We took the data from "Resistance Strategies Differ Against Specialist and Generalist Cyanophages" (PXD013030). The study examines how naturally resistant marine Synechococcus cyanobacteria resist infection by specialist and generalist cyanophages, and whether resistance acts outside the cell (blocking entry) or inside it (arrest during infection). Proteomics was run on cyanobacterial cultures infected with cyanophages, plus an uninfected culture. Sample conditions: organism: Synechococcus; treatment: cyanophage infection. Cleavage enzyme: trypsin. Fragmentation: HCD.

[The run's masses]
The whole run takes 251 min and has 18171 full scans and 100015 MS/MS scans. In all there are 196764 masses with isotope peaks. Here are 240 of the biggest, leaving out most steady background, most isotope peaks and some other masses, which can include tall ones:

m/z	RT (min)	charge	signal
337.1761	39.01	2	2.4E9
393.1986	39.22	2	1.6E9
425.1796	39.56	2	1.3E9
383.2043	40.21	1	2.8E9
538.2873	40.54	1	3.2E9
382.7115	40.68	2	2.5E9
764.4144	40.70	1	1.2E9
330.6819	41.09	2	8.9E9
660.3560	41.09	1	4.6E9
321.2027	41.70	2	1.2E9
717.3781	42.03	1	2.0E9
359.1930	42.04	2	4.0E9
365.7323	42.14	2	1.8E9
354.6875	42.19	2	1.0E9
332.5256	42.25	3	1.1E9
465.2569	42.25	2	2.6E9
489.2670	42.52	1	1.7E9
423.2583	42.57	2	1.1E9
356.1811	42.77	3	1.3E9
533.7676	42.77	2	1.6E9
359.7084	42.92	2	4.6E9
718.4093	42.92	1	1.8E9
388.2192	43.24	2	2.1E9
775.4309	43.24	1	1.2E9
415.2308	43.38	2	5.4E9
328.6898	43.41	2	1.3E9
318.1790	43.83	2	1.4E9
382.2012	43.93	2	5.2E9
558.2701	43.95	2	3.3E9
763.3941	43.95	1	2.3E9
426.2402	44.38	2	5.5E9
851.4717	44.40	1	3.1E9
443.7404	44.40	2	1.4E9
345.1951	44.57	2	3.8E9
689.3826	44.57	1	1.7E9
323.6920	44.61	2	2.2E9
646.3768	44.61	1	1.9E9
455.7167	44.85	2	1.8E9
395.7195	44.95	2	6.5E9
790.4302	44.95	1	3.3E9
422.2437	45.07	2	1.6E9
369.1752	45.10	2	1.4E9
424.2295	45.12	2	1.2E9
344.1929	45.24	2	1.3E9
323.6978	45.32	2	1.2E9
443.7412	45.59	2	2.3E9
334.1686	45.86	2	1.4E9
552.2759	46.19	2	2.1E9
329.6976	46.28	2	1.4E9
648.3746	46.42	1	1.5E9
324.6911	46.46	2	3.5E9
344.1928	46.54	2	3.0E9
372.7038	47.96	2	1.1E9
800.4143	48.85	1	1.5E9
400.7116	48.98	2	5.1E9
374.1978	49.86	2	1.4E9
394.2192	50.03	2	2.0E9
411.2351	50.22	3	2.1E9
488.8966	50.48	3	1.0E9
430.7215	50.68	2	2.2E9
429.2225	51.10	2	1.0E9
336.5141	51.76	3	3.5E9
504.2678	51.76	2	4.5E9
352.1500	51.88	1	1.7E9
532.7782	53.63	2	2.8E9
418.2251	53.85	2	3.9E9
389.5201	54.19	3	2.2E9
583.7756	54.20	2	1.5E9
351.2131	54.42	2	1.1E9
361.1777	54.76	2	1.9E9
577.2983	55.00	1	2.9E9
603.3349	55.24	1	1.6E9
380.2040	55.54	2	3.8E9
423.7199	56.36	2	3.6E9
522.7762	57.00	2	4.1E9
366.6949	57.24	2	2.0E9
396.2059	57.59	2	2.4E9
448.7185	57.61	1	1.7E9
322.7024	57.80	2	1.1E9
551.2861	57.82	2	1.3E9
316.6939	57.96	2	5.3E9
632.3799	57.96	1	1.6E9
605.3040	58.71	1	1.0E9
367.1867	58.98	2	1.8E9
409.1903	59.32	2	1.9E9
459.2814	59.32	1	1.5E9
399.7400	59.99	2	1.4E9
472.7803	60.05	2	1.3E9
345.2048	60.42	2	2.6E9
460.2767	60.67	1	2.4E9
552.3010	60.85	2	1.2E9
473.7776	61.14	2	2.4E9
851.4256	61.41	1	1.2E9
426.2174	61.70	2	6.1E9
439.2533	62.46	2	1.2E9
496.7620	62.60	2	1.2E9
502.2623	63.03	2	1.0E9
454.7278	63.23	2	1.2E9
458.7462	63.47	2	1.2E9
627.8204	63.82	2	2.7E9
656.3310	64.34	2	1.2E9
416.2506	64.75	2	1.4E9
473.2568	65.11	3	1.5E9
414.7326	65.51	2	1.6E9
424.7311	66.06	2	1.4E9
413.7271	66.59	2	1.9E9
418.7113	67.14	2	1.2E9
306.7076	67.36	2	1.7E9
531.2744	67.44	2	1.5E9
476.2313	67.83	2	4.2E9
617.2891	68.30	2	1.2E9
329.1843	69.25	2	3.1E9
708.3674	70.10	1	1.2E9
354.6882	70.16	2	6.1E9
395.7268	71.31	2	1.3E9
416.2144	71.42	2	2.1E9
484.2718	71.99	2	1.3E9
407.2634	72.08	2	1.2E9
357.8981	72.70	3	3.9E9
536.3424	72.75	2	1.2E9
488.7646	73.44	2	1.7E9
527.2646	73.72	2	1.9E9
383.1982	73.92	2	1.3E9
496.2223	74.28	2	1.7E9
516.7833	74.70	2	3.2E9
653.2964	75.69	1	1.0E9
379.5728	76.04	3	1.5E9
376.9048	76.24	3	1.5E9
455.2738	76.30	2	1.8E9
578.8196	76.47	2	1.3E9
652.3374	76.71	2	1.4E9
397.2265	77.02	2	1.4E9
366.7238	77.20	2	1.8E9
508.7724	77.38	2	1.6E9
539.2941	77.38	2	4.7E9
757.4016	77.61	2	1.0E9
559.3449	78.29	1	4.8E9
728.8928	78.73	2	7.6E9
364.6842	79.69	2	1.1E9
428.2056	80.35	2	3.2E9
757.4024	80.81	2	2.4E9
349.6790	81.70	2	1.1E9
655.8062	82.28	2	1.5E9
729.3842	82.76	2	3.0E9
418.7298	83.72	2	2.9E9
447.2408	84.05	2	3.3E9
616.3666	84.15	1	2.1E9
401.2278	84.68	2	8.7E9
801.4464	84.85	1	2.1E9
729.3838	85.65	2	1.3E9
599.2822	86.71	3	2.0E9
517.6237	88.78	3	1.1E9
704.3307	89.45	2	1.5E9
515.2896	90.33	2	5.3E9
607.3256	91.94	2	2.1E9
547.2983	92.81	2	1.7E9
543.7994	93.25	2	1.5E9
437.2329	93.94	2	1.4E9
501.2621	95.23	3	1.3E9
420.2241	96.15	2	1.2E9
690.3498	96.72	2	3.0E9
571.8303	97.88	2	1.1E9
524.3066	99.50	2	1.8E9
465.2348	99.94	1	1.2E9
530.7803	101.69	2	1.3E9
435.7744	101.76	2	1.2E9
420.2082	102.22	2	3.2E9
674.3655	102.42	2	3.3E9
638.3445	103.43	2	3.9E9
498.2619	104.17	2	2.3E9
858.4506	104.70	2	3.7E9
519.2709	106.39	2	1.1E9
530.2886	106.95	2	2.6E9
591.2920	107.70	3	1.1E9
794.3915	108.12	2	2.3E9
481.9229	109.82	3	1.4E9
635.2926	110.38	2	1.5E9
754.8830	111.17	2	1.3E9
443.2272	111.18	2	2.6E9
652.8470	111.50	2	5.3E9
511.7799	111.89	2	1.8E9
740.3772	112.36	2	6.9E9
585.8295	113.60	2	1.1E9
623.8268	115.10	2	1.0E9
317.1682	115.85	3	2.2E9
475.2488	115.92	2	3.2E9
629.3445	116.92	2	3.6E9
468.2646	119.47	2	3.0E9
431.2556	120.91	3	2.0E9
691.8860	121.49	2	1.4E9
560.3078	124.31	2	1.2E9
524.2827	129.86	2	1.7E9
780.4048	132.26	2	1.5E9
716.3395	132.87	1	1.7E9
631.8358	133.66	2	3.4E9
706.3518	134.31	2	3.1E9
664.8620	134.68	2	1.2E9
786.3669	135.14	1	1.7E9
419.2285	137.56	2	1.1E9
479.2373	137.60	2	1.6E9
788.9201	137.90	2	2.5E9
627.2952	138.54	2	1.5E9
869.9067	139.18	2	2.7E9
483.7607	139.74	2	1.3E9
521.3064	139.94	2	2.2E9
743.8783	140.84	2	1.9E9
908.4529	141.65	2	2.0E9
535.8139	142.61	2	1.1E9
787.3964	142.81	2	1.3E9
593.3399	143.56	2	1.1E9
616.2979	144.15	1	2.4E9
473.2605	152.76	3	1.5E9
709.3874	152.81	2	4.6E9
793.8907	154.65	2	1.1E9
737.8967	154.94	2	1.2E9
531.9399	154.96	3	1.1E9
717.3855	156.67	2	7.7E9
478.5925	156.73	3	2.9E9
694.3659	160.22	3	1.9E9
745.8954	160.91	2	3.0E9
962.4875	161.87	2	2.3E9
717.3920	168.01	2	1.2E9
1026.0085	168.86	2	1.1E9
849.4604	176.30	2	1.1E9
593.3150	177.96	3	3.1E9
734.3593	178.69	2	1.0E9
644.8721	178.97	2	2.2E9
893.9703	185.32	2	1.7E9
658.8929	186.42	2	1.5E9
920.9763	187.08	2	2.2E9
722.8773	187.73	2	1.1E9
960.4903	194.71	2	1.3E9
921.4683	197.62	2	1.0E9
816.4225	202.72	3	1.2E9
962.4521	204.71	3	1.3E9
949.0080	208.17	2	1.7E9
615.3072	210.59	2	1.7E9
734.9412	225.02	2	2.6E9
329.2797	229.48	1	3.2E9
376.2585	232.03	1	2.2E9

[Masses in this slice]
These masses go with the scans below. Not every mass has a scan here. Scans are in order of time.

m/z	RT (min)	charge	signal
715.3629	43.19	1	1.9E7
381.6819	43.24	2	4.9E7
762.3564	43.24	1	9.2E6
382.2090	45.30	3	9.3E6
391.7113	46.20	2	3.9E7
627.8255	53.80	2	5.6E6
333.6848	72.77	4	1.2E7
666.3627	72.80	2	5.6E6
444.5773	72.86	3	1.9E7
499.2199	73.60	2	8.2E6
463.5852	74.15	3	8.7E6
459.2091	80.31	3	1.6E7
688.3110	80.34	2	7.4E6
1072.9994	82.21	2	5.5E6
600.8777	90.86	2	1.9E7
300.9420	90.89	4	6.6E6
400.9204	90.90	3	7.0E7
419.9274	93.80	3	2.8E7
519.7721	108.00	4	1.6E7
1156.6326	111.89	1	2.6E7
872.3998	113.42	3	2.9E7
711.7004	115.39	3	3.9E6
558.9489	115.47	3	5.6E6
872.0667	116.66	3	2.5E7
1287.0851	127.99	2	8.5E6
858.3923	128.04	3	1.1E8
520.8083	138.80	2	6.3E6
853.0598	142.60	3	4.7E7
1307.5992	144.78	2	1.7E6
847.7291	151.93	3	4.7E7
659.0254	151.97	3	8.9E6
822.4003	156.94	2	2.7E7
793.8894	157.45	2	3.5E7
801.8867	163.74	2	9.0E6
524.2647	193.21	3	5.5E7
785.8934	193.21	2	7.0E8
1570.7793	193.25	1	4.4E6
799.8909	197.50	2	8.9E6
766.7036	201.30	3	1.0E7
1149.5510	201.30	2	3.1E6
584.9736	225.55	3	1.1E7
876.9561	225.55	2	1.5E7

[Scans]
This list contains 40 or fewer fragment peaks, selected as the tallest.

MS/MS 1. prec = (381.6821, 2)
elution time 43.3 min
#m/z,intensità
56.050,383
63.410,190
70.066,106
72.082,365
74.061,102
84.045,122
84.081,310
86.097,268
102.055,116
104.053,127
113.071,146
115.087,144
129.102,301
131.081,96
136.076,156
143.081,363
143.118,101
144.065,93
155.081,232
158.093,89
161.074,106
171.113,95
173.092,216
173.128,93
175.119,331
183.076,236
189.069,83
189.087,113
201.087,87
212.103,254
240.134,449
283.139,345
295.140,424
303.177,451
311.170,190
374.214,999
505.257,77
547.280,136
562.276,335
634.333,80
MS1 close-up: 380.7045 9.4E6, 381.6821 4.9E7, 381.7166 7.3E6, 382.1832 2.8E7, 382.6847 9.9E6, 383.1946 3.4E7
Candidates:
1. EAGMAGAR: almost certain
Peak identities: imm(E-H2O) at 84.045, a1 at 102.055, imm(M) at 104.053, y1-NH3 at 158.093, a2 at 173.092, y1 at 175.119, b2-H2O at 183.076, b2 at 201.087, y3 at 303.177, y4 at 374.214, y5 at 505.257, y6 at 562.276

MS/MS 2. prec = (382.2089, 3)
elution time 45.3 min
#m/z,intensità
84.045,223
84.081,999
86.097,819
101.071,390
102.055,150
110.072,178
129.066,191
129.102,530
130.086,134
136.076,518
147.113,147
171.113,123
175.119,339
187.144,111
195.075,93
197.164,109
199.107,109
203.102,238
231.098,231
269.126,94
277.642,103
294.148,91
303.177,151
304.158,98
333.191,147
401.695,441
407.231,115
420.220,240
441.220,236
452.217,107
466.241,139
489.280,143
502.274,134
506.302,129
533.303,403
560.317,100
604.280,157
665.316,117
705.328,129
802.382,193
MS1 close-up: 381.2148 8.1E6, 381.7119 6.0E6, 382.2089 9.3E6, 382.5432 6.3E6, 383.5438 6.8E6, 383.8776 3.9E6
Candidates:
1. KITPTYHER: almost certain
Peak identities: imm(E-H2O) at 84.045, imm(K-NH3) at 84.081, imm(L/I) at 86.097, imm(E) at 102.055, imm(H) at 110.072, imm(Y) at 136.076, y1 at 175.119, y2 at 304.158, y6++ at 401.695, y3 at 441.220, y7++ at 452.217, y4 at 604.280, y5 at 705.328, y6 at 802.382

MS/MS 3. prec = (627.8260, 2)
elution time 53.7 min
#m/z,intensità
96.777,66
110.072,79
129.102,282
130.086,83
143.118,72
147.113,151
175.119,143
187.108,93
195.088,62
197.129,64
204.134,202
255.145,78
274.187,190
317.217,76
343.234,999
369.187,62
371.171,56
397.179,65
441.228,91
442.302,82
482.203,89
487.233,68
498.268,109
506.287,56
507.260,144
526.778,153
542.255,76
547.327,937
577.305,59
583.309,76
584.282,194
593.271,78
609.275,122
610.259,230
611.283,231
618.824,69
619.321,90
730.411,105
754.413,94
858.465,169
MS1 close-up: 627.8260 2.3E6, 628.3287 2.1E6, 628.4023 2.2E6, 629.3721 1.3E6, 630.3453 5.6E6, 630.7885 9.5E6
Candidates:
1. TTGHQEVVEVR: almost certain
Peak identities: imm(H) at 110.072, y1 at 175.119, y2 at 274.187, a4 at 369.187, b4 at 397.179, y8++ at 498.268, y9++ at 526.778, y10++ at 577.305, precursor-H2O++ at 618.824, precursor-H2O++ isotope at 619.321, y6 at 730.411, y7 at 858.465

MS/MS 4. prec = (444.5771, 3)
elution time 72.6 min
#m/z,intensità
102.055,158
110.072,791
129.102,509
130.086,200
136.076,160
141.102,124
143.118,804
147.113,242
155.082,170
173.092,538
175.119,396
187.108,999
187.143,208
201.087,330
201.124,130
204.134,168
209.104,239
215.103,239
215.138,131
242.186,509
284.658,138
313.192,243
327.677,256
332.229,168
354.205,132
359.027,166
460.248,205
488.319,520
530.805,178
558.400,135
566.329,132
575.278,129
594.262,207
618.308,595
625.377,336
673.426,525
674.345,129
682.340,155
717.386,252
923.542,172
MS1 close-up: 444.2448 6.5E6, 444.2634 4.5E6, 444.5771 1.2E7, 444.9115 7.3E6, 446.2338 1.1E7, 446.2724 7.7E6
Candidates:
1. AEAHNAIHSLIR: almost certain
Peak identities: imm(E) at 102.055, imm(H) at 110.072, a2 at 173.092, y1 at 175.119, b2 at 201.087, y5++ at 313.192, y9+++ at 354.205, y4 at 488.319, y9++ at 530.805, b6 at 594.262, y5 at 625.377, y8 at 923.542

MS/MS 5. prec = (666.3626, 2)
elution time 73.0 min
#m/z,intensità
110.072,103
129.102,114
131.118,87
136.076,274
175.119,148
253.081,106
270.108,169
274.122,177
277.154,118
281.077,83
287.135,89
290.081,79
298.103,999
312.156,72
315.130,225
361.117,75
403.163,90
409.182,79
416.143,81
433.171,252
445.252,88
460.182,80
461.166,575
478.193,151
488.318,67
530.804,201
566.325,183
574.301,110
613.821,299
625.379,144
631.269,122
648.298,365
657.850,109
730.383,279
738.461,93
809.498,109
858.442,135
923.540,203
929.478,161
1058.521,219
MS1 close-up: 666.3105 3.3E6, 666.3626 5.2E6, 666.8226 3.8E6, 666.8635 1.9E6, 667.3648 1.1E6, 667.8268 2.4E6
The same neutral mass as scan 4, at another charge and at about the same time. Recurring here: that scan's y1, y4, y5, y8 and y9++.
Candidates:
1. AEAHNAIHSLIR: almost certain
Peak identities: imm(H) at 110.072, y1 at 175.119, b4 at 409.182, y4 at 488.318, y9++ at 530.804, y10++ at 566.325, y5 at 625.379, precursor-NH3++ at 657.850, y6 at 738.461, y7 at 809.498, y8 at 923.540

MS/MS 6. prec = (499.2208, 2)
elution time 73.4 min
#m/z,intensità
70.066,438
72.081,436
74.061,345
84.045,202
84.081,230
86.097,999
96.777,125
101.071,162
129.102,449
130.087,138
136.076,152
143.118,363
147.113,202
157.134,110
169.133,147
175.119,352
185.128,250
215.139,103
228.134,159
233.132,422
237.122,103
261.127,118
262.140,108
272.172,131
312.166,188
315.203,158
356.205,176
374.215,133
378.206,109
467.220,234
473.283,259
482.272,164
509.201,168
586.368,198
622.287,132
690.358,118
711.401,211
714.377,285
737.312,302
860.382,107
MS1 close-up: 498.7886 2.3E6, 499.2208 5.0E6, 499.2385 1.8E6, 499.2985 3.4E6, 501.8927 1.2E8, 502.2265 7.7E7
Candidates:
1. M[+15.9949]LDLSC[+57.0215]DK: almost certain
Peak identities: imm(K-NH3) at 84.081, imm(L/I) at 86.097, y1-H2O at 129.102, y1-NH3 at 130.087, y1 at 147.113, a2 at 233.132, b2 at 261.127, y2 at 262.140, precursor-CH4SO++ at 467.220, y4 at 509.201, y5 at 622.287, y6 at 737.312

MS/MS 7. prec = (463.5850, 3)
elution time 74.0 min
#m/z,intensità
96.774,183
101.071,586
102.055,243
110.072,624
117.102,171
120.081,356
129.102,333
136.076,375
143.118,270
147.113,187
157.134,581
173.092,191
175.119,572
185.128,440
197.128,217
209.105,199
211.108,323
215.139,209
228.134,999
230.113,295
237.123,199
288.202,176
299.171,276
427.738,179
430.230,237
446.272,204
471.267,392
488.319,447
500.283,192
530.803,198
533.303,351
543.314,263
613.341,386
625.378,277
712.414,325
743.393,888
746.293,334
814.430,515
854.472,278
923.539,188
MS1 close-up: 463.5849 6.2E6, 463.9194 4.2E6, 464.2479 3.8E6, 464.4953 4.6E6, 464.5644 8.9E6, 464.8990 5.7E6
Relative to scan 5, the neutral mass is about 57.02 Da heavier. Shared peaks include scan 5's y1, y4, y5, y8 and y9++.
Candidates:
1. [+57.0215]-AEAHNAIHSLIR: about even
2. AE[+57.0215]AHNAIHSLIR: less likely
The peaks do not settle the modification site.
Peak identities for the first candidate: a1 at 101.071, imm(E) at 102.055, imm(H) at 110.072, y1 at 175.119, a2 at 230.113, y2 at 288.202, internal NAI at 299.171, y4 at 488.319, y9++ at 530.803, y5 at 625.378, y8 at 923.539

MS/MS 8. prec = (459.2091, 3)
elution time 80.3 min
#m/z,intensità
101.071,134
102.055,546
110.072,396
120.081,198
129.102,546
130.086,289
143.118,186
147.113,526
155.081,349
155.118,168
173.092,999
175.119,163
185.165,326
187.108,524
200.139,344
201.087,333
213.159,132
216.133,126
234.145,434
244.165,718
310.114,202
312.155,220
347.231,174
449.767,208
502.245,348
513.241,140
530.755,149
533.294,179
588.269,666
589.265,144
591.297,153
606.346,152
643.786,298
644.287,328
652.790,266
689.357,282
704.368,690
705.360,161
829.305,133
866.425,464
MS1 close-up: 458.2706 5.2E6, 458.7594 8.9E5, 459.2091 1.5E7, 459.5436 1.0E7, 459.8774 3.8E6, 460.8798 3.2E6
Candidates:
1. AEDGHGFEGELSK: almost certain
Peak identities: imm(E) at 102.055, imm(H) at 110.072, imm(F) at 120.081, y1-H2O at 129.102, y1-NH3 at 130.086, y1 at 147.113, a2 at 173.092, b2 at 201.087, y2-H2O at 216.133, y2 at 234.145, internal DGH at 310.114, y3 at 347.231, y9++ at 502.245, y10++ at 530.755, y5 at 533.294, y11++ at 588.269, y12-H2O++ at 643.786, y12-H2O++ isotope at 644.287, y12++ at 652.790, y8 at 866.425

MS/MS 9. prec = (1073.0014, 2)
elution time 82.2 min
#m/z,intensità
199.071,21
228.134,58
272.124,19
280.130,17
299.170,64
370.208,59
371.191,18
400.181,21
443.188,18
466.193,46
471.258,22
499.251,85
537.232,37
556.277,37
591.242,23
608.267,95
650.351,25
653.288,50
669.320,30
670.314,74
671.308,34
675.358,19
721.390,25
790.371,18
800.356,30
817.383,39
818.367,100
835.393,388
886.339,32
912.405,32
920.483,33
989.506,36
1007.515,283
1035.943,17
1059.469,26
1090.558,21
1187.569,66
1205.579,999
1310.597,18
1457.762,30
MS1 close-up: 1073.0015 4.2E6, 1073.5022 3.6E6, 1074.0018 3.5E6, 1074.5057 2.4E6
Candidates: unknown

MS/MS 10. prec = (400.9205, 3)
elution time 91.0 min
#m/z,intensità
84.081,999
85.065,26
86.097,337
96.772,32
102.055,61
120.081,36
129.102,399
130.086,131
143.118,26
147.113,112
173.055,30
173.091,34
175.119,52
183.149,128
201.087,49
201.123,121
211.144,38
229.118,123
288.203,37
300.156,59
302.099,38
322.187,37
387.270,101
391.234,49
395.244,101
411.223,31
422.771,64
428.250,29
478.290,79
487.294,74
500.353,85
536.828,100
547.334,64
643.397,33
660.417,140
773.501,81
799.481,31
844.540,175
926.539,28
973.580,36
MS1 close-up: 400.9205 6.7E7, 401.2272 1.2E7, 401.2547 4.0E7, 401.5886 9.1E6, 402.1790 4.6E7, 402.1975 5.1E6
Candidates:
1. KVEAIIRPFK: almost certain
Peak identities: imm(K-NH3) at 84.081, imm(L/I) at 86.097, imm(E) at 102.055, imm(F) at 120.081, y1-H2O at 129.102, y1-NH3 at 130.086, y1 at 147.113, internal EA-CO at 173.091, internal EA at 201.087, internal VE-CO at 201.123, b2-NH3 at 211.144, internal VE at 229.118, internal VEA at 300.156, y3 at 391.234, precursor-NH3+++ at 395.244, b4-NH3 at 411.223, y7++ at 422.771, b4 at 428.250, y8-H2O++ at 478.290, y8++ at 487.294, y9++ at 536.828, y4 at 547.334, y5-NH3 at 643.397, y5 at 660.417, y6 at 773.501, y7 at 844.540, y8 at 973.580

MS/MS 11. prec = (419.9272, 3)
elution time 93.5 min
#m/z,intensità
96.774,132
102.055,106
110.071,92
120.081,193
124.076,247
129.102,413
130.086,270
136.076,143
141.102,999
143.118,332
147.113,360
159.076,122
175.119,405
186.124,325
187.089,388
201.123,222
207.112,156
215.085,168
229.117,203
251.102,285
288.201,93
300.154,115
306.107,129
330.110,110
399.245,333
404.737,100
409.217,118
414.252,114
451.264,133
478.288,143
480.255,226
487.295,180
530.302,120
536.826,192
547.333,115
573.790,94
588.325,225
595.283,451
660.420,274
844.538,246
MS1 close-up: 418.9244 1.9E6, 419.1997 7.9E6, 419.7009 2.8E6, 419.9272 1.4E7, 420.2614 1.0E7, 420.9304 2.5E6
Candidates:
1. K[+57.0215]VEAIIRPFK: about even
2. [+57.0215]-KVEAIIRPFK: about even
The peaks do not settle the modification site.
Peak identities for the first candidate: imm(E) at 102.055, imm(F) at 120.081, y1-H2O at 129.102, y1-NH3 at 130.086, y1 at 147.113, internal VEA at 300.154, precursor-NH3+++ at 414.252, y8-H2O++ at 478.288, y8++ at 487.295, y4-NH3 at 530.302, y9++ at 536.826, y4 at 547.333, y5 at 660.420, y7 at 844.538

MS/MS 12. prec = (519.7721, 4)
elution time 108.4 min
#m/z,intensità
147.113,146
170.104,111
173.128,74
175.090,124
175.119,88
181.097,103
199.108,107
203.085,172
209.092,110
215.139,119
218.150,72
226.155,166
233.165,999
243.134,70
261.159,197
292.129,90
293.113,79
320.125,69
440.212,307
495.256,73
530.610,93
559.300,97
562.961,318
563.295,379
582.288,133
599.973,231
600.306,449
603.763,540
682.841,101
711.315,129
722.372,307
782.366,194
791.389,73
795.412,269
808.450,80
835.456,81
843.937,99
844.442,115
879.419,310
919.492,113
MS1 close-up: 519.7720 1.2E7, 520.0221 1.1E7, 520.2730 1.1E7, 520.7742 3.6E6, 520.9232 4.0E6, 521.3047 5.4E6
Candidates:
1. FIEPPKLEDKPAESGGYAK: almost certain
Peak identities: y1 at 147.113, internal IE-CO at 215.139, y2 at 218.150, internal PK at 226.155, a2 at 233.165, internal IE at 243.134, b2 at 261.159, internal GYA at 292.129, y9++ at 440.212, y5 at 495.256, y15+++ at 530.610, y16+++ at 562.961, y16+++ isotope at 563.295, y6 at 582.288, y13++ at 682.841, y8 at 782.366, y15++ at 795.412, y16++ at 843.937, y16++ isotope at 844.442, y9 at 879.419

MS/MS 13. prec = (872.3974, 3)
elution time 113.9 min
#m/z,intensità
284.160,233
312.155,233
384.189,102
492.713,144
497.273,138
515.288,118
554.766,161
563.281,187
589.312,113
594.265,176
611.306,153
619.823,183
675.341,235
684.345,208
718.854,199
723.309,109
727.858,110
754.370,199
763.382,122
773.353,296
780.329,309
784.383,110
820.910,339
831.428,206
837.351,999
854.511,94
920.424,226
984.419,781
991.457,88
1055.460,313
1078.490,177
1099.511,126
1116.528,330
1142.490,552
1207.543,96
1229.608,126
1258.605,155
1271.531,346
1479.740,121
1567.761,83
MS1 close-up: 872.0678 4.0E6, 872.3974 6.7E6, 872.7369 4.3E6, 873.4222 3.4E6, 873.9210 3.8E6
Candidates:
1. [+42.0106]-M[+15.9949]DLSKPSTQANLESAFGGESM[+15.9949]ANR: highly likely
2. M[+15.9949]DLSK[+42.0106]PSTQANLESAFGGESM[+15.9949]ANR: less likely
The peaks do not settle the modification site.
Peak identities for the first candidate: y9++ at 492.713, y5 at 594.265, y6 at 723.309, y8-CH4SO at 773.353, y7 at 780.329, y8 at 837.351, y9-CH4SO at 920.424, y9 at 984.419, y10-CH4SO at 991.457, y10 at 1055.460, y11-CH4SO at 1078.490, y21++ at 1099.511, y11 at 1142.490, y12 at 1271.531, b15-CH4SO at 1567.761

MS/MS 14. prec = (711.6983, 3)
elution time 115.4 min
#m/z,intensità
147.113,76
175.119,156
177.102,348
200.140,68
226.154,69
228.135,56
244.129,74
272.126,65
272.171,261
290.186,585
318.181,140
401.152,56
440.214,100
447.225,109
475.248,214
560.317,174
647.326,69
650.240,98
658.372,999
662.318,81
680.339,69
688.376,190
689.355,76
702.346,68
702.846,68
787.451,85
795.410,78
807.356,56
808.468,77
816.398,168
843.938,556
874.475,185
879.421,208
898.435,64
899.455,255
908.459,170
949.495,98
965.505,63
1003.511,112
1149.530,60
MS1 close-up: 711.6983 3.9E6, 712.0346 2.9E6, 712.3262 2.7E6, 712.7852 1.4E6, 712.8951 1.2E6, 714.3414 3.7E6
Candidates:
1. [+57.0215]-FIEPPKLEDKPAESGGYAK: less likely
Peak identities: y1 at 147.113, a1 at 177.102, y2-H2O at 200.140, internal PK at 226.154, internal DK at 244.129, a2 at 290.186, b2 at 318.181, y9++ at 440.214, b3 at 447.225, y15++ at 795.410, y16++ at 843.938, y9 at 879.421, y17-H2O++ at 899.455, y17++ at 908.459

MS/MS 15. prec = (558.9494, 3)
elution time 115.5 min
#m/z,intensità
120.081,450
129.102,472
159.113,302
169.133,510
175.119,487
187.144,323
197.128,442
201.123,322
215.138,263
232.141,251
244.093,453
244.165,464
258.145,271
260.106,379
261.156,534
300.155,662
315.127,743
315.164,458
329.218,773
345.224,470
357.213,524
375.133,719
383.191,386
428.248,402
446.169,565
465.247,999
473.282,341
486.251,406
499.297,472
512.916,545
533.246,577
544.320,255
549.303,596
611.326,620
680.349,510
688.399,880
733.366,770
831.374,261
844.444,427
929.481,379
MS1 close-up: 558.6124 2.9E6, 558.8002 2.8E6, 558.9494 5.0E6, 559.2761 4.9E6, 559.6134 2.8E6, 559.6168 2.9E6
Candidates:
1. FRDNPLVC[+57.0215]GDPNIR via the M+2 peak: more likely than not
Peak identities: imm(F) at 120.081, y1 at 175.119, y4 at 499.297, b4 at 533.246, y7 at 831.374

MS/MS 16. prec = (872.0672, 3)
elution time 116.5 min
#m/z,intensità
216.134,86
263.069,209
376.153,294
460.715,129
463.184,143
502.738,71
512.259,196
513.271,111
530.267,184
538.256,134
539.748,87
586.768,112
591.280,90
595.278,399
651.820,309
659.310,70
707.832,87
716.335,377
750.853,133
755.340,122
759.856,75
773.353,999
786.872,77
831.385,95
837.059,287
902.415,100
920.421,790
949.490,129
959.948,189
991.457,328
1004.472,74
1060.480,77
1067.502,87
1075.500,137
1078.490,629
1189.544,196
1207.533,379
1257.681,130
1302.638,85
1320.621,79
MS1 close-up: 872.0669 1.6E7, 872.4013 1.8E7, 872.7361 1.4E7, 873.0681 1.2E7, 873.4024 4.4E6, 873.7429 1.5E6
Candidates:
1. M[+15.9949]DLSKPSTQANLESAFGGESM[+57.0215]ANR: less likely
2. M[+15.9949]DLSKPSTQANLESAFGGE[+57.0215]SMANR: less likely
The peaks do not settle the modification site.
Peak identities for the first candidate: internal SK at 216.134, b2 at 263.069, b3 at 376.153, b4 at 463.184, b9++ at 502.738, b10++ at 538.256, b11-NH3++ at 586.768, b5 at 591.280, b11++ at 595.278, b12++ at 651.820, b13-NH3++ at 707.832, b13++ at 716.335, b14-H2O++ at 750.853, b14++ at 759.856, y17++ at 920.421, b9 at 1004.472, y20-H2O++ at 1067.502, b10 at 1075.500, b11 at 1189.544, b12 at 1302.638

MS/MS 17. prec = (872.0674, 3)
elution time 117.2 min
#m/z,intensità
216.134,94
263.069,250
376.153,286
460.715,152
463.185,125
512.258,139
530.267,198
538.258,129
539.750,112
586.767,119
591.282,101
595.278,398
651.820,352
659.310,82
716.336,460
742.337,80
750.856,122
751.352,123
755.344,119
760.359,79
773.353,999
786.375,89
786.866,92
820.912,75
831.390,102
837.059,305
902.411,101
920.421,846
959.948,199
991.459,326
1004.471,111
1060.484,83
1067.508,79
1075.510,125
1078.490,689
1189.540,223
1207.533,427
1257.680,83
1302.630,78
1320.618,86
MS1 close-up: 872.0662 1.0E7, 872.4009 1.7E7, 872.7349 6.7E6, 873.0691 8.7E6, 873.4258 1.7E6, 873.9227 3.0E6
Candidates:
1. M[+15.9949]DLSKPSTQANLESAFGGESM[+57.0215]ANR: less likely
2. M[+15.9949]DLSKPSTQANLESAFGGE[+57.0215]SMANR: less likely
The peaks do not settle the modification site.
Peak identities for the first candidate: internal SK at 216.134, b2 at 263.069, b3 at 376.153, b4 at 463.185, b10++ at 538.258, b11-NH3++ at 586.767, b5 at 591.282, b11++ at 595.278, b12++ at 651.820, b13++ at 716.336, b14-H2O++ at 750.856, b14-NH3++ at 751.352, b15-H2O++ at 786.375, b15-NH3++ at 786.866, y17++ at 920.421, b9 at 1004.471, y20-H2O++ at 1067.508, b10 at 1075.510, b11 at 1189.540, b12 at 1302.630

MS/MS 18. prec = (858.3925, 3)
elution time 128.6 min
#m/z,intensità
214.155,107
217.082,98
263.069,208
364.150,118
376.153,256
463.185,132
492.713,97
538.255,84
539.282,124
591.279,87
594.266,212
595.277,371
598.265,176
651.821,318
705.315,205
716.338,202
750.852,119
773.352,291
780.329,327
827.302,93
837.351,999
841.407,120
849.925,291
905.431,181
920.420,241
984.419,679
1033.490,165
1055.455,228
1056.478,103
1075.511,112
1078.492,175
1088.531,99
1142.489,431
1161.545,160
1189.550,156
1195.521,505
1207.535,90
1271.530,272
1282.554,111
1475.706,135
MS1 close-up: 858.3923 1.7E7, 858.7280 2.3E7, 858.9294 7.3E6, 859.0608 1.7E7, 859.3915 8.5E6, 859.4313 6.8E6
Against scan 13, this peptide measures about 42.01 Da lighter. Recurring here: that scan's y5, y7, y8, y9, y9++, y10, y11 and y12.
Candidates:
1. M[+15.9949]DLSKPSTQANLESAFGGESM[+15.9949]ANR: almost certain
Peak identities: internal ES at 217.082, b2 at 263.069, b3 at 376.153, b4 at 463.185, y9++ at 492.713, b10++ at 538.255, b5 at 591.279, y5 at 594.266, b11++ at 595.277, b12++ at 651.821, b13++ at 716.338, b14-H2O++ at 750.852, y8-CH4SO at 773.352, y7 at 780.329, y8 at 837.351, y9-CH4SO at 920.420, y9 at 984.419, y10 at 1055.455, b10 at 1075.511, y11-CH4SO at 1078.492, y11 at 1142.489, b11 at 1189.550, y12-CH4SO at 1207.535, y12 at 1271.530
Probable co-eluting peptide: QISNLQQSISDAEQR (2+), giving y6 at 705.315, y8 at 905.431, y9 at 1033.490, y10 at 1161.545, y13 at 1475.706

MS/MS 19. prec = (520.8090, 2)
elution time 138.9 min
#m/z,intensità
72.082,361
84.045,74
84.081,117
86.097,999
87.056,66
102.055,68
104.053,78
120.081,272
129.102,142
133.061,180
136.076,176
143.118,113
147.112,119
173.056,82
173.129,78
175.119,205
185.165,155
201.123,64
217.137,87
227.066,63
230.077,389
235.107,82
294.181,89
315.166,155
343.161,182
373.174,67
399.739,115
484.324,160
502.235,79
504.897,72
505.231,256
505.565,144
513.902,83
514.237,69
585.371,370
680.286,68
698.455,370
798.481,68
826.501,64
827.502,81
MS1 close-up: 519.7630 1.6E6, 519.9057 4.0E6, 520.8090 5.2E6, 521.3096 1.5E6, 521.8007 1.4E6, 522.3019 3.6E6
Candidates:
1. DGGLITPVLR: almost certain
Peak identities: imm(V) at 72.082, imm(L/I) at 86.097, b2 at 173.056, y1 at 175.119, b3 at 230.077, a4 at 315.166, b4 at 343.161, y4 at 484.324, y5 at 585.371, y6 at 698.455

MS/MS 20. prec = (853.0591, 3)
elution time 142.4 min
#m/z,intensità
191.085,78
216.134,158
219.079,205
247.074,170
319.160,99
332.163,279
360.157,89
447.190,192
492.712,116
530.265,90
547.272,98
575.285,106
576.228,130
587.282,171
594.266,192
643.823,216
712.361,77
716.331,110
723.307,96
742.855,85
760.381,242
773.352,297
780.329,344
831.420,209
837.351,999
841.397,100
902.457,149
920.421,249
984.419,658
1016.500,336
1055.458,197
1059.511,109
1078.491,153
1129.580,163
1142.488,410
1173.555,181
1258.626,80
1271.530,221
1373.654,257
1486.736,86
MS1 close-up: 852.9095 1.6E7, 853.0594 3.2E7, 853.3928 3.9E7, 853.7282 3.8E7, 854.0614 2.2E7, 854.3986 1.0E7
Relative to scan 18, the neutral mass is about 16.00 Da lighter. Recurring here: that scan's y5, y7, y8, y9, y9++, y10, y11 and y12. Shifted by that mass: scan 18's b2 to 247.074, b3 to 360.157, b4 to 447.190, b5 to 575.285, b10 to 1059.511.
Candidates:
1. MDLSKPSTQANLESAFGGESM[+15.9949]ANR: almost certain
Peak identities: internal SK at 216.134, a2 at 219.079, b2 at 247.074, a3 at 332.163, b3 at 360.157, b4 at 447.190, y9++ at 492.712, b10++ at 530.265, b5 at 575.285, b11++ at 587.282, y5 at 594.266, b12++ at 643.823, y7-CH4SO at 716.331, y6 at 723.307, b14-H2O++ at 742.855, y8-CH4SO at 773.352, y7 at 780.329, y8 at 837.351, y9-CH4SO at 920.421, y9 at 984.419, y10 at 1055.458, b10 at 1059.511, y11-CH4SO at 1078.491, y11 at 1142.488, b11 at 1173.555, y12 at 1271.530

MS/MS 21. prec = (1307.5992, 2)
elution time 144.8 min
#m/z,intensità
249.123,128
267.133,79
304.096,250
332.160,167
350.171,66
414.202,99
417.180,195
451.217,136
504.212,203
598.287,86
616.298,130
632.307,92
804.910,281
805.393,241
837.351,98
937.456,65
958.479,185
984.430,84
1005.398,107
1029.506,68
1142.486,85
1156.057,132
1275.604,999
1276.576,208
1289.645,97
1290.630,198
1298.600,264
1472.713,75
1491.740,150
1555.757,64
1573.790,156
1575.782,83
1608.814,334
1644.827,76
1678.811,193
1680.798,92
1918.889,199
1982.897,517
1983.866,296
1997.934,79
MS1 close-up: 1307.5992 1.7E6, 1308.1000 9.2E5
Candidates:
1. [+57.0215]-MDLSKPSTQANLESAFGGESM[+15.9949]ANR: less likely
2. M[+57.0215]DLSKPSTQANLESAFGGESM[+15.9949]ANR: less likely
3. MD[+57.0215]LSKPSTQANLESAFGGESM[+15.9949]ANR: less likely
The peaks do not settle the modification site.
Peak identities for the first candidate: b2 at 304.096, b3 at 417.180, b4 at 504.212, b5 at 632.307, y8 at 837.351, y11 at 1142.486, y22++ at 1156.057, precursor-CH4SO++ at 1275.604, precursor-H2O++ at 1298.600, b13 at 1472.713, y19-CH4SO at 1918.889, y19 at 1982.897

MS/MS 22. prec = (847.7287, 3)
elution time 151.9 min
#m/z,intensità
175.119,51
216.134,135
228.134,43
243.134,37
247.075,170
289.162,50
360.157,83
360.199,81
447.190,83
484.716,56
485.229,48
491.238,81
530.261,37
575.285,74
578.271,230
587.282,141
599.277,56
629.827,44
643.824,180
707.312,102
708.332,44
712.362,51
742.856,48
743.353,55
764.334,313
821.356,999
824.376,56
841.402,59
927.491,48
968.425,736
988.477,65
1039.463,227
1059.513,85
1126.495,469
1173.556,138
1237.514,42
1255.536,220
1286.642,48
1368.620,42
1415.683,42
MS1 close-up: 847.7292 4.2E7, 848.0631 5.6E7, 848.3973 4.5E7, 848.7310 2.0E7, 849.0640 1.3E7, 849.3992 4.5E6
Relative to scan 20, this peptide measures about 15.99 Da lighter. Shared peaks include scan 20's b3, b4, b5, b10, b10++, b11, b11++ and b12++. Moved by the same mass: scan 20's y5 to 578.271, y6 to 707.312, y7 to 764.334, y8 to 821.356, y9 to 968.425.
Candidates:
1. MDLSKPSTQANLESAFGGESMANR: almost certain
Peak identities: y1 at 175.119, internal SK at 216.134, internal NL at 228.134, internal LE at 243.134, b2 at 247.075, y2 at 289.162, b3 at 360.157, y3 at 360.199, b4 at 447.190, y9++ at 484.716, y4 at 491.238, b10++ at 530.261, b5 at 575.285, y5 at 578.271, b11++ at 587.282, internal PSTQAN at 599.277, b12++ at 643.824, y6 at 707.312, b14-H2O++ at 742.856, b14-NH3++ at 743.353, y7 at 764.334, y8 at 821.356, y9 at 968.425, b9 at 988.477, y10 at 1039.463, b10 at 1059.513, y11 at 1126.495, b11 at 1173.556, y12-H2O at 1237.514, y12 at 1255.536, b12 at 1286.642, y13 at 1368.620, b13 at 1415.683

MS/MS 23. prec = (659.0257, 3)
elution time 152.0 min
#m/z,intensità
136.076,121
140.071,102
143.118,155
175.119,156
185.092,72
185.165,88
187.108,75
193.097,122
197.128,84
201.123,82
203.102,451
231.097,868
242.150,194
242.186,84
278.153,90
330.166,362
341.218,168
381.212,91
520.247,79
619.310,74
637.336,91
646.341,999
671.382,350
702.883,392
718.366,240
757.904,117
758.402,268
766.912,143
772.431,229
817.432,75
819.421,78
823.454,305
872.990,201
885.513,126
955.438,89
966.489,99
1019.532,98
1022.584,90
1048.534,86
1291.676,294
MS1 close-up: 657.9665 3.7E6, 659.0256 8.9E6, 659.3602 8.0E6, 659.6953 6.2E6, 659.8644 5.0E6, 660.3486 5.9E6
Candidates:
1. TEVLQLPGDHLTPASAGLR: almost certain
Peak identities: y1 at 175.119, a2 at 203.102, b2 at 231.097, internal LQ at 242.150, b3 at 330.166, internal VLQ at 341.218, internal PGDHL at 520.247, y13-H2O++ at 637.336, y13++ at 646.341, y7 at 671.382, y14++ at 702.883, y15-H2O++ at 757.904, y15-NH3++ at 758.402, y15++ at 766.912, y8 at 772.431, y16++ at 823.454, y17++ at 872.990, y9 at 885.513, y13 at 1291.676

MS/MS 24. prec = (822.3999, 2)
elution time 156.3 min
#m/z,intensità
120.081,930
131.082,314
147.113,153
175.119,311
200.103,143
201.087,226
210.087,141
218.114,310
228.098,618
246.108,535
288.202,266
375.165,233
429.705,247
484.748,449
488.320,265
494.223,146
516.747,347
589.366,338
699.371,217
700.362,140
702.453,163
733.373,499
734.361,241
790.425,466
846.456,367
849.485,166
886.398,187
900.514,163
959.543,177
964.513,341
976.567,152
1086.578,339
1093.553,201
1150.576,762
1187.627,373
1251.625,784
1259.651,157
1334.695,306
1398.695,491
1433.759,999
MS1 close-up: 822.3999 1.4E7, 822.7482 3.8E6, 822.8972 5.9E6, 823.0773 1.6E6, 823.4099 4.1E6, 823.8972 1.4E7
Candidates:
1. [+57.0215]-TSFTGEDM[+15.9949]LTTVLR: more likely than not
Peak identities: imm(F) at 120.081, a1 at 131.082, y1 at 175.119, a2 at 218.114, b2-H2O at 228.098, b2 at 246.108, y2 at 288.202, b3-H2O at 375.165, y4 at 488.320, b4 at 494.223, y5 at 589.366, y6 at 702.453, y13-H2O++ at 734.361, y7 at 849.485, y8-CH4SO at 900.514, y8 at 964.513, y10-CH4SO at 1086.578, y9 at 1093.553, y10 at 1150.576, y11-CH4SO at 1187.627, y11 at 1251.625, y12-CH4SO at 1334.695, y12 at 1398.695

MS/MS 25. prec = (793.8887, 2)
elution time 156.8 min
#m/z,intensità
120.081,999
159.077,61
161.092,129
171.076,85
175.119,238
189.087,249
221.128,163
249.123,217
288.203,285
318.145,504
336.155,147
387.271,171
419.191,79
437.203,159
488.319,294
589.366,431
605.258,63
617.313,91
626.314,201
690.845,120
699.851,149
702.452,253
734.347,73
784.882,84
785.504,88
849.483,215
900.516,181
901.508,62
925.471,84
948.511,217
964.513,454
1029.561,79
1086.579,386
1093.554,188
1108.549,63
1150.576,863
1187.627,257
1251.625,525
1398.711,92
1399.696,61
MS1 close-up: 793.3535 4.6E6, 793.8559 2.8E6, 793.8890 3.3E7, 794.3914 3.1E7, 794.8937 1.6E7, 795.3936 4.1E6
Candidates:
1. TSFTGEDM[+15.9949]LTTVLR: almost certain
Peak identities: imm(F) at 120.081, internal TG at 159.077, a2 at 161.092, b2-H2O at 171.076, y1 at 175.119, b2 at 189.087, internal FT-CO at 221.128, internal FT at 249.123, y2 at 288.203, b3-H2O at 318.145, b3 at 336.155, y3 at 387.271, b4-H2O at 419.191, b4 at 437.203, y4 at 488.319, y5 at 589.366, b6-H2O at 605.258, y11-H2O++ at 617.313, y11++ at 626.314, y12-H2O++ at 690.845, y12++ at 699.851, y6 at 702.452, precursor-H2O++ at 784.882, y7 at 849.483, y8-CH4SO at 900.516, y8 at 964.513, y9-CH4SO at 1029.561, y10-CH4SO at 1086.579, y9 at 1093.554, y10 at 1150.576, y11-CH4SO at 1187.627, y11 at 1251.625

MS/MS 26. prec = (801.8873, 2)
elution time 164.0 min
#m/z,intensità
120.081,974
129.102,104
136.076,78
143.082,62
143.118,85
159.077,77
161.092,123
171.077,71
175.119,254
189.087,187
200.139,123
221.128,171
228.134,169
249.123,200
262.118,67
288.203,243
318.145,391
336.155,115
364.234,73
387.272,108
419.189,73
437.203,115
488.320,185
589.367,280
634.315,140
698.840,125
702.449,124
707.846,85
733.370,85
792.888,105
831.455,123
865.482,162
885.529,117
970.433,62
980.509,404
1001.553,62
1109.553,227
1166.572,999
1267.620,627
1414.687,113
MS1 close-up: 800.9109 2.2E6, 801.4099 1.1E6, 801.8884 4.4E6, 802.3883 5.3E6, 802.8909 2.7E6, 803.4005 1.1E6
Relative to scan 25, this peptide measures about 16.00 Da heavier. The peaks in common include scan 25's b3, b4, y1, y2, y3, y4, y5 and y6. Moved by the same mass: scan 25's y7 to 865.482, y8 to 980.509, y9 to 1109.553, y10 to 1166.572, y11 to 1267.620.
Candidates:
1. TSFTGEDM[+31.9898]LTTVLR: highly likely
Peak identities: imm(F) at 120.081, internal TG at 159.077, a2 at 161.092, b2-H2O at 171.077, y1 at 175.119, b2 at 189.087, internal FT-CO at 221.128, internal FT at 249.123, y2 at 288.203, b3-H2O at 318.145, b3 at 336.155, y3 at 387.272, b4-H2O at 419.189, b4 at 437.203, y4 at 488.320, y5 at 589.367, y11++ at 634.315, y12-H2O++ at 698.840, y6 at 702.449, y12++ at 707.846, precursor-H2O++ at 792.888, y7 at 865.482, y8 at 980.509, y9 at 1109.553, y10 at 1166.572, y11 at 1267.620, y12 at 1414.687

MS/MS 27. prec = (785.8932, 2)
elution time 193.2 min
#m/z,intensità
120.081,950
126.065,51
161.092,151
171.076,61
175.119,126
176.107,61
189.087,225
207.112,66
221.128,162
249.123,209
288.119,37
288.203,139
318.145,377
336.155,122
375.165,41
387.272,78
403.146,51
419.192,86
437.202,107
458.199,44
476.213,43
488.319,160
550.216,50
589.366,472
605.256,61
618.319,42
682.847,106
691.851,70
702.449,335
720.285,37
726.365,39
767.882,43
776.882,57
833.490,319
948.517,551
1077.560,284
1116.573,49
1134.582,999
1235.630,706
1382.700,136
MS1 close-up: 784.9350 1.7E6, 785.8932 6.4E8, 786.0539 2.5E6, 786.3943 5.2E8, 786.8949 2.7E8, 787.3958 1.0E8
Against scan 25, this peptide measures about 15.99 Da lighter. Shared peaks include that scan's b3, b4, y1, y2, y3, y4, y5 and y6. Moved by the same mass: that scan's y7 to 833.490, y8 to 948.517, y9 to 1077.560, y10 to 1134.582, y11 to 1235.630.
Candidates:
1. TSFTGEDMLTTVLR: almost certain
Peak identities: imm(F) at 120.081, a2 at 161.092, b2-H2O at 171.076, y1 at 175.119, b2 at 189.087, internal FT-CO at 221.128, internal FT at 249.123, internal TGE at 288.119, y2 at 288.203, b3-H2O at 318.145, b3 at 336.155, y3 at 387.272, internal TGED at 403.146, b4-H2O at 419.192, b4 at 437.202, b5-H2O at 476.213, y4 at 488.319, y5 at 589.366, b6-H2O at 605.256, y11++ at 618.319, y12-H2O++ at 682.847, y12++ at 691.851, y6 at 702.449, b7-H2O at 720.285, y13-H2O++ at 726.365, precursor-H2O++ at 776.882, y7 at 833.490, y8 at 948.517, y9 at 1077.560, y10-H2O at 1116.573, y10 at 1134.582, y11 at 1235.630, y12 at 1382.700

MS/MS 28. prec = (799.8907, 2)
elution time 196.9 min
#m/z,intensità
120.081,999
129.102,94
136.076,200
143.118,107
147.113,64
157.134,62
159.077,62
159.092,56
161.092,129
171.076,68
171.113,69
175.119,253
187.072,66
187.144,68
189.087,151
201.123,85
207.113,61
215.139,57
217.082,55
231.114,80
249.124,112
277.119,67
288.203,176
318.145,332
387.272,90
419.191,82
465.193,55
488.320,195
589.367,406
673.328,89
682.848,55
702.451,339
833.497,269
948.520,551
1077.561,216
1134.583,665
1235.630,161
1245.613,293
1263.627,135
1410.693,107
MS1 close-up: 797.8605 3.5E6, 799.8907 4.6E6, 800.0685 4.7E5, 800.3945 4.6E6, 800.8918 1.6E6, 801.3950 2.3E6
Compared with scan 27, the neutral mass is about 28.00 Da heavier. Shared peaks include that scan's y3, y4, y5, y6, y7, y8, y9 and y10. Moved by the same mass: that scan's y11 to 1263.627, y12 to 1410.693.
Candidates:
1. TSFT[+27.9949]GEDMLTTVLR: highly likely
Peak identities: imm(F) at 120.081, internal T[+27.9949]G-CO at 159.077, a2 at 161.092, b2-H2O at 171.076, y1 at 175.119, internal T[+27.9949]G at 187.072, internal LT-CO at 187.144, b2 at 189.087, internal TV at 201.123, internal LT at 215.139, internal FT[+27.9949]-CO at 249.124, internal FT[+27.9949] at 277.119, y2 at 288.203, b3-H2O at 318.145, y3 at 387.272, y4 at 488.320, y5 at 589.367, y6 at 702.451, y7 at 833.497, y8 at 948.520, y9 at 1077.561, y10 at 1134.583, y11-H2O at 1245.613, y11 at 1263.627, y12 at 1410.693

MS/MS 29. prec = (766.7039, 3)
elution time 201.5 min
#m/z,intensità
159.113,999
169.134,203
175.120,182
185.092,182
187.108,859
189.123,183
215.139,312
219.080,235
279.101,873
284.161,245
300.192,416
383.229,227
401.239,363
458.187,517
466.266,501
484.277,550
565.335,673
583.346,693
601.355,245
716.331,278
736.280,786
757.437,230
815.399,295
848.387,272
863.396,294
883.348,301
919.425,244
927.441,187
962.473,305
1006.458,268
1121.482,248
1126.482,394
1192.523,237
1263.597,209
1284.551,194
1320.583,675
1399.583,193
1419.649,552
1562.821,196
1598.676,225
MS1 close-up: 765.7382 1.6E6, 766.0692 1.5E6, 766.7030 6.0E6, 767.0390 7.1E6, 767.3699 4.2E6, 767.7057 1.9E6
Candidates:
1. SVITTVVGAADSASRFPSASDME: almost certain
Peak identities: a2 at 159.113, internal PS at 185.092, b2 at 187.108, internal IT at 215.139, y2 at 279.101, b3 at 300.192, b4-H2O at 383.229, b4 at 401.239, internal PSASD at 458.187, b5-H2O at 484.277, b6-H2O at 583.346, b6 at 601.355, y7 at 736.280, y8 at 883.348, y10 at 1126.482, y12 at 1284.551, y13 at 1399.583, b16 at 1562.821, y16 at 1598.676

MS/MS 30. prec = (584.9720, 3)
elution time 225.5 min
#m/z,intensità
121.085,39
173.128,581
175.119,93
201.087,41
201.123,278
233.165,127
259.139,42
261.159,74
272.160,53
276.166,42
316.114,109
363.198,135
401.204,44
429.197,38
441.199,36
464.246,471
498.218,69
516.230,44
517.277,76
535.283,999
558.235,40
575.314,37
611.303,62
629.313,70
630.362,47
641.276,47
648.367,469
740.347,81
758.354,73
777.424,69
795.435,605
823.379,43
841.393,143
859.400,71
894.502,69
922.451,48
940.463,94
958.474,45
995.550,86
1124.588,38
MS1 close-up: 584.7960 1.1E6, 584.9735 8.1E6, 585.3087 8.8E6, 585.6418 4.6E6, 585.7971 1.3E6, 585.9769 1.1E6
Candidates:
1. SLAEDLETVFLATSTR: almost certain
Peak identities: a2 at 173.128, y1 at 175.119, internal AE at 201.087, b2 at 201.123, internal FL-CO at 233.165, y2-NH3 at 259.139, internal FL at 261.159, b3 at 272.160, y2 at 276.166, internal AED at 316.114, y3 at 363.198, b4 at 401.204, internal LAED at 429.197, y4 at 464.246, b5-H2O at 498.218, b5 at 516.230, y5-H2O at 517.277, y5 at 535.283, b6-H2O at 611.303, b6 at 629.313, y6-H2O at 630.362, y6 at 648.367, b7-H2O at 740.347, b7 at 758.354, y7-H2O at 777.424, y7 at 795.435, b8-H2O at 841.393, b8 at 859.400, y8 at 894.502, b9-H2O at 940.463, b9 at 958.474, y9 at 995.550, y10 at 1124.588

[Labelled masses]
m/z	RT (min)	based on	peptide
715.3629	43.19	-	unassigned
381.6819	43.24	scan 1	EAGMAGAR
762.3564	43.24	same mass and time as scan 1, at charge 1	EAGMAGAR
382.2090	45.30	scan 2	KITPTYHER
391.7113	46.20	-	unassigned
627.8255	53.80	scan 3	TTGHQEVVEVR
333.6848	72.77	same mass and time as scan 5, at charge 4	AEAHNAIHSLIR
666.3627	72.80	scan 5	AEAHNAIHSLIR
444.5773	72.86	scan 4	AEAHNAIHSLIR
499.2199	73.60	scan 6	M[+15.9949]LDLSC[+57.0215]DK
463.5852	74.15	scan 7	[+57.0215]-AEAHNAIHSLIR (uncertain)
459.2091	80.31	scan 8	AEDGHGFEGELSK
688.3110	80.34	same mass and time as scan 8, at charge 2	AEDGHGFEGELSK
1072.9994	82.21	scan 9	unassigned
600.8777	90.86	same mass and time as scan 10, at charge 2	KVEAIIRPFK
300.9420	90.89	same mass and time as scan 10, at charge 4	KVEAIIRPFK
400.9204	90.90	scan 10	KVEAIIRPFK
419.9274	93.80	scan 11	K[+57.0215]VEAIIRPFK (site uncertain)
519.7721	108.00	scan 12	FIEPPKLEDKPAESGGYAK
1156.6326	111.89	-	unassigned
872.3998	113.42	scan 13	[+42.0106]-M[+15.9949]DLSKPSTQANLESAFGGESM[+15.9949]ANR (site uncertain)
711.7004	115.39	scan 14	[+57.0215]-FIEPPKLEDKPAESGGYAK (only a guess)
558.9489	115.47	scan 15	FRDNPLVC[+57.0215]GDPNIR via the M+2 peak (uncertain)
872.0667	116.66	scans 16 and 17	M[+15.9949]DLSKPSTQANLESAFGGESM[+57.0215]ANR (only a guess)
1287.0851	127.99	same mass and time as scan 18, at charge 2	M[+15.9949]DLSKPSTQANLESAFGGESM[+15.9949]ANR
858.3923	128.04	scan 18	M[+15.9949]DLSKPSTQANLESAFGGESM[+15.9949]ANR
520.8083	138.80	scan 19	DGGLITPVLR
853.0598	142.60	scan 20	MDLSKPSTQANLESAFGGESM[+15.9949]ANR
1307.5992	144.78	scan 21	[+57.0215]-MDLSKPSTQANLESAFGGESM[+15.9949]ANR (only a guess)
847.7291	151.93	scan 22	MDLSKPSTQANLESAFGGESMANR
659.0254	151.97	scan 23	TEVLQLPGDHLTPASAGLR
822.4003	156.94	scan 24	[+57.0215]-TSFTGEDM[+15.9949]LTTVLR (uncertain)
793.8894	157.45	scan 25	TSFTGEDM[+15.9949]LTTVLR
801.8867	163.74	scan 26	TSFTGEDM[+31.9898]LTTVLR
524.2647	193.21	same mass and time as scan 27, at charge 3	TSFTGEDMLTTVLR
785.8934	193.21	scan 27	TSFTGEDMLTTVLR
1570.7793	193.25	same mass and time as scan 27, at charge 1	TSFTGEDMLTTVLR
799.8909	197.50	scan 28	TSFT[+27.9949]GEDMLTTVLR
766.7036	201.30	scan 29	SVITTVVGAADSASRFPSASDME
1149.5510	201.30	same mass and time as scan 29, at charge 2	SVITTVVGAADSASRFPSASDME
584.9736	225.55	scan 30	SLAEDLETVFLATSTR
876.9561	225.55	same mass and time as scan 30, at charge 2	SLAEDLETVFLATSTR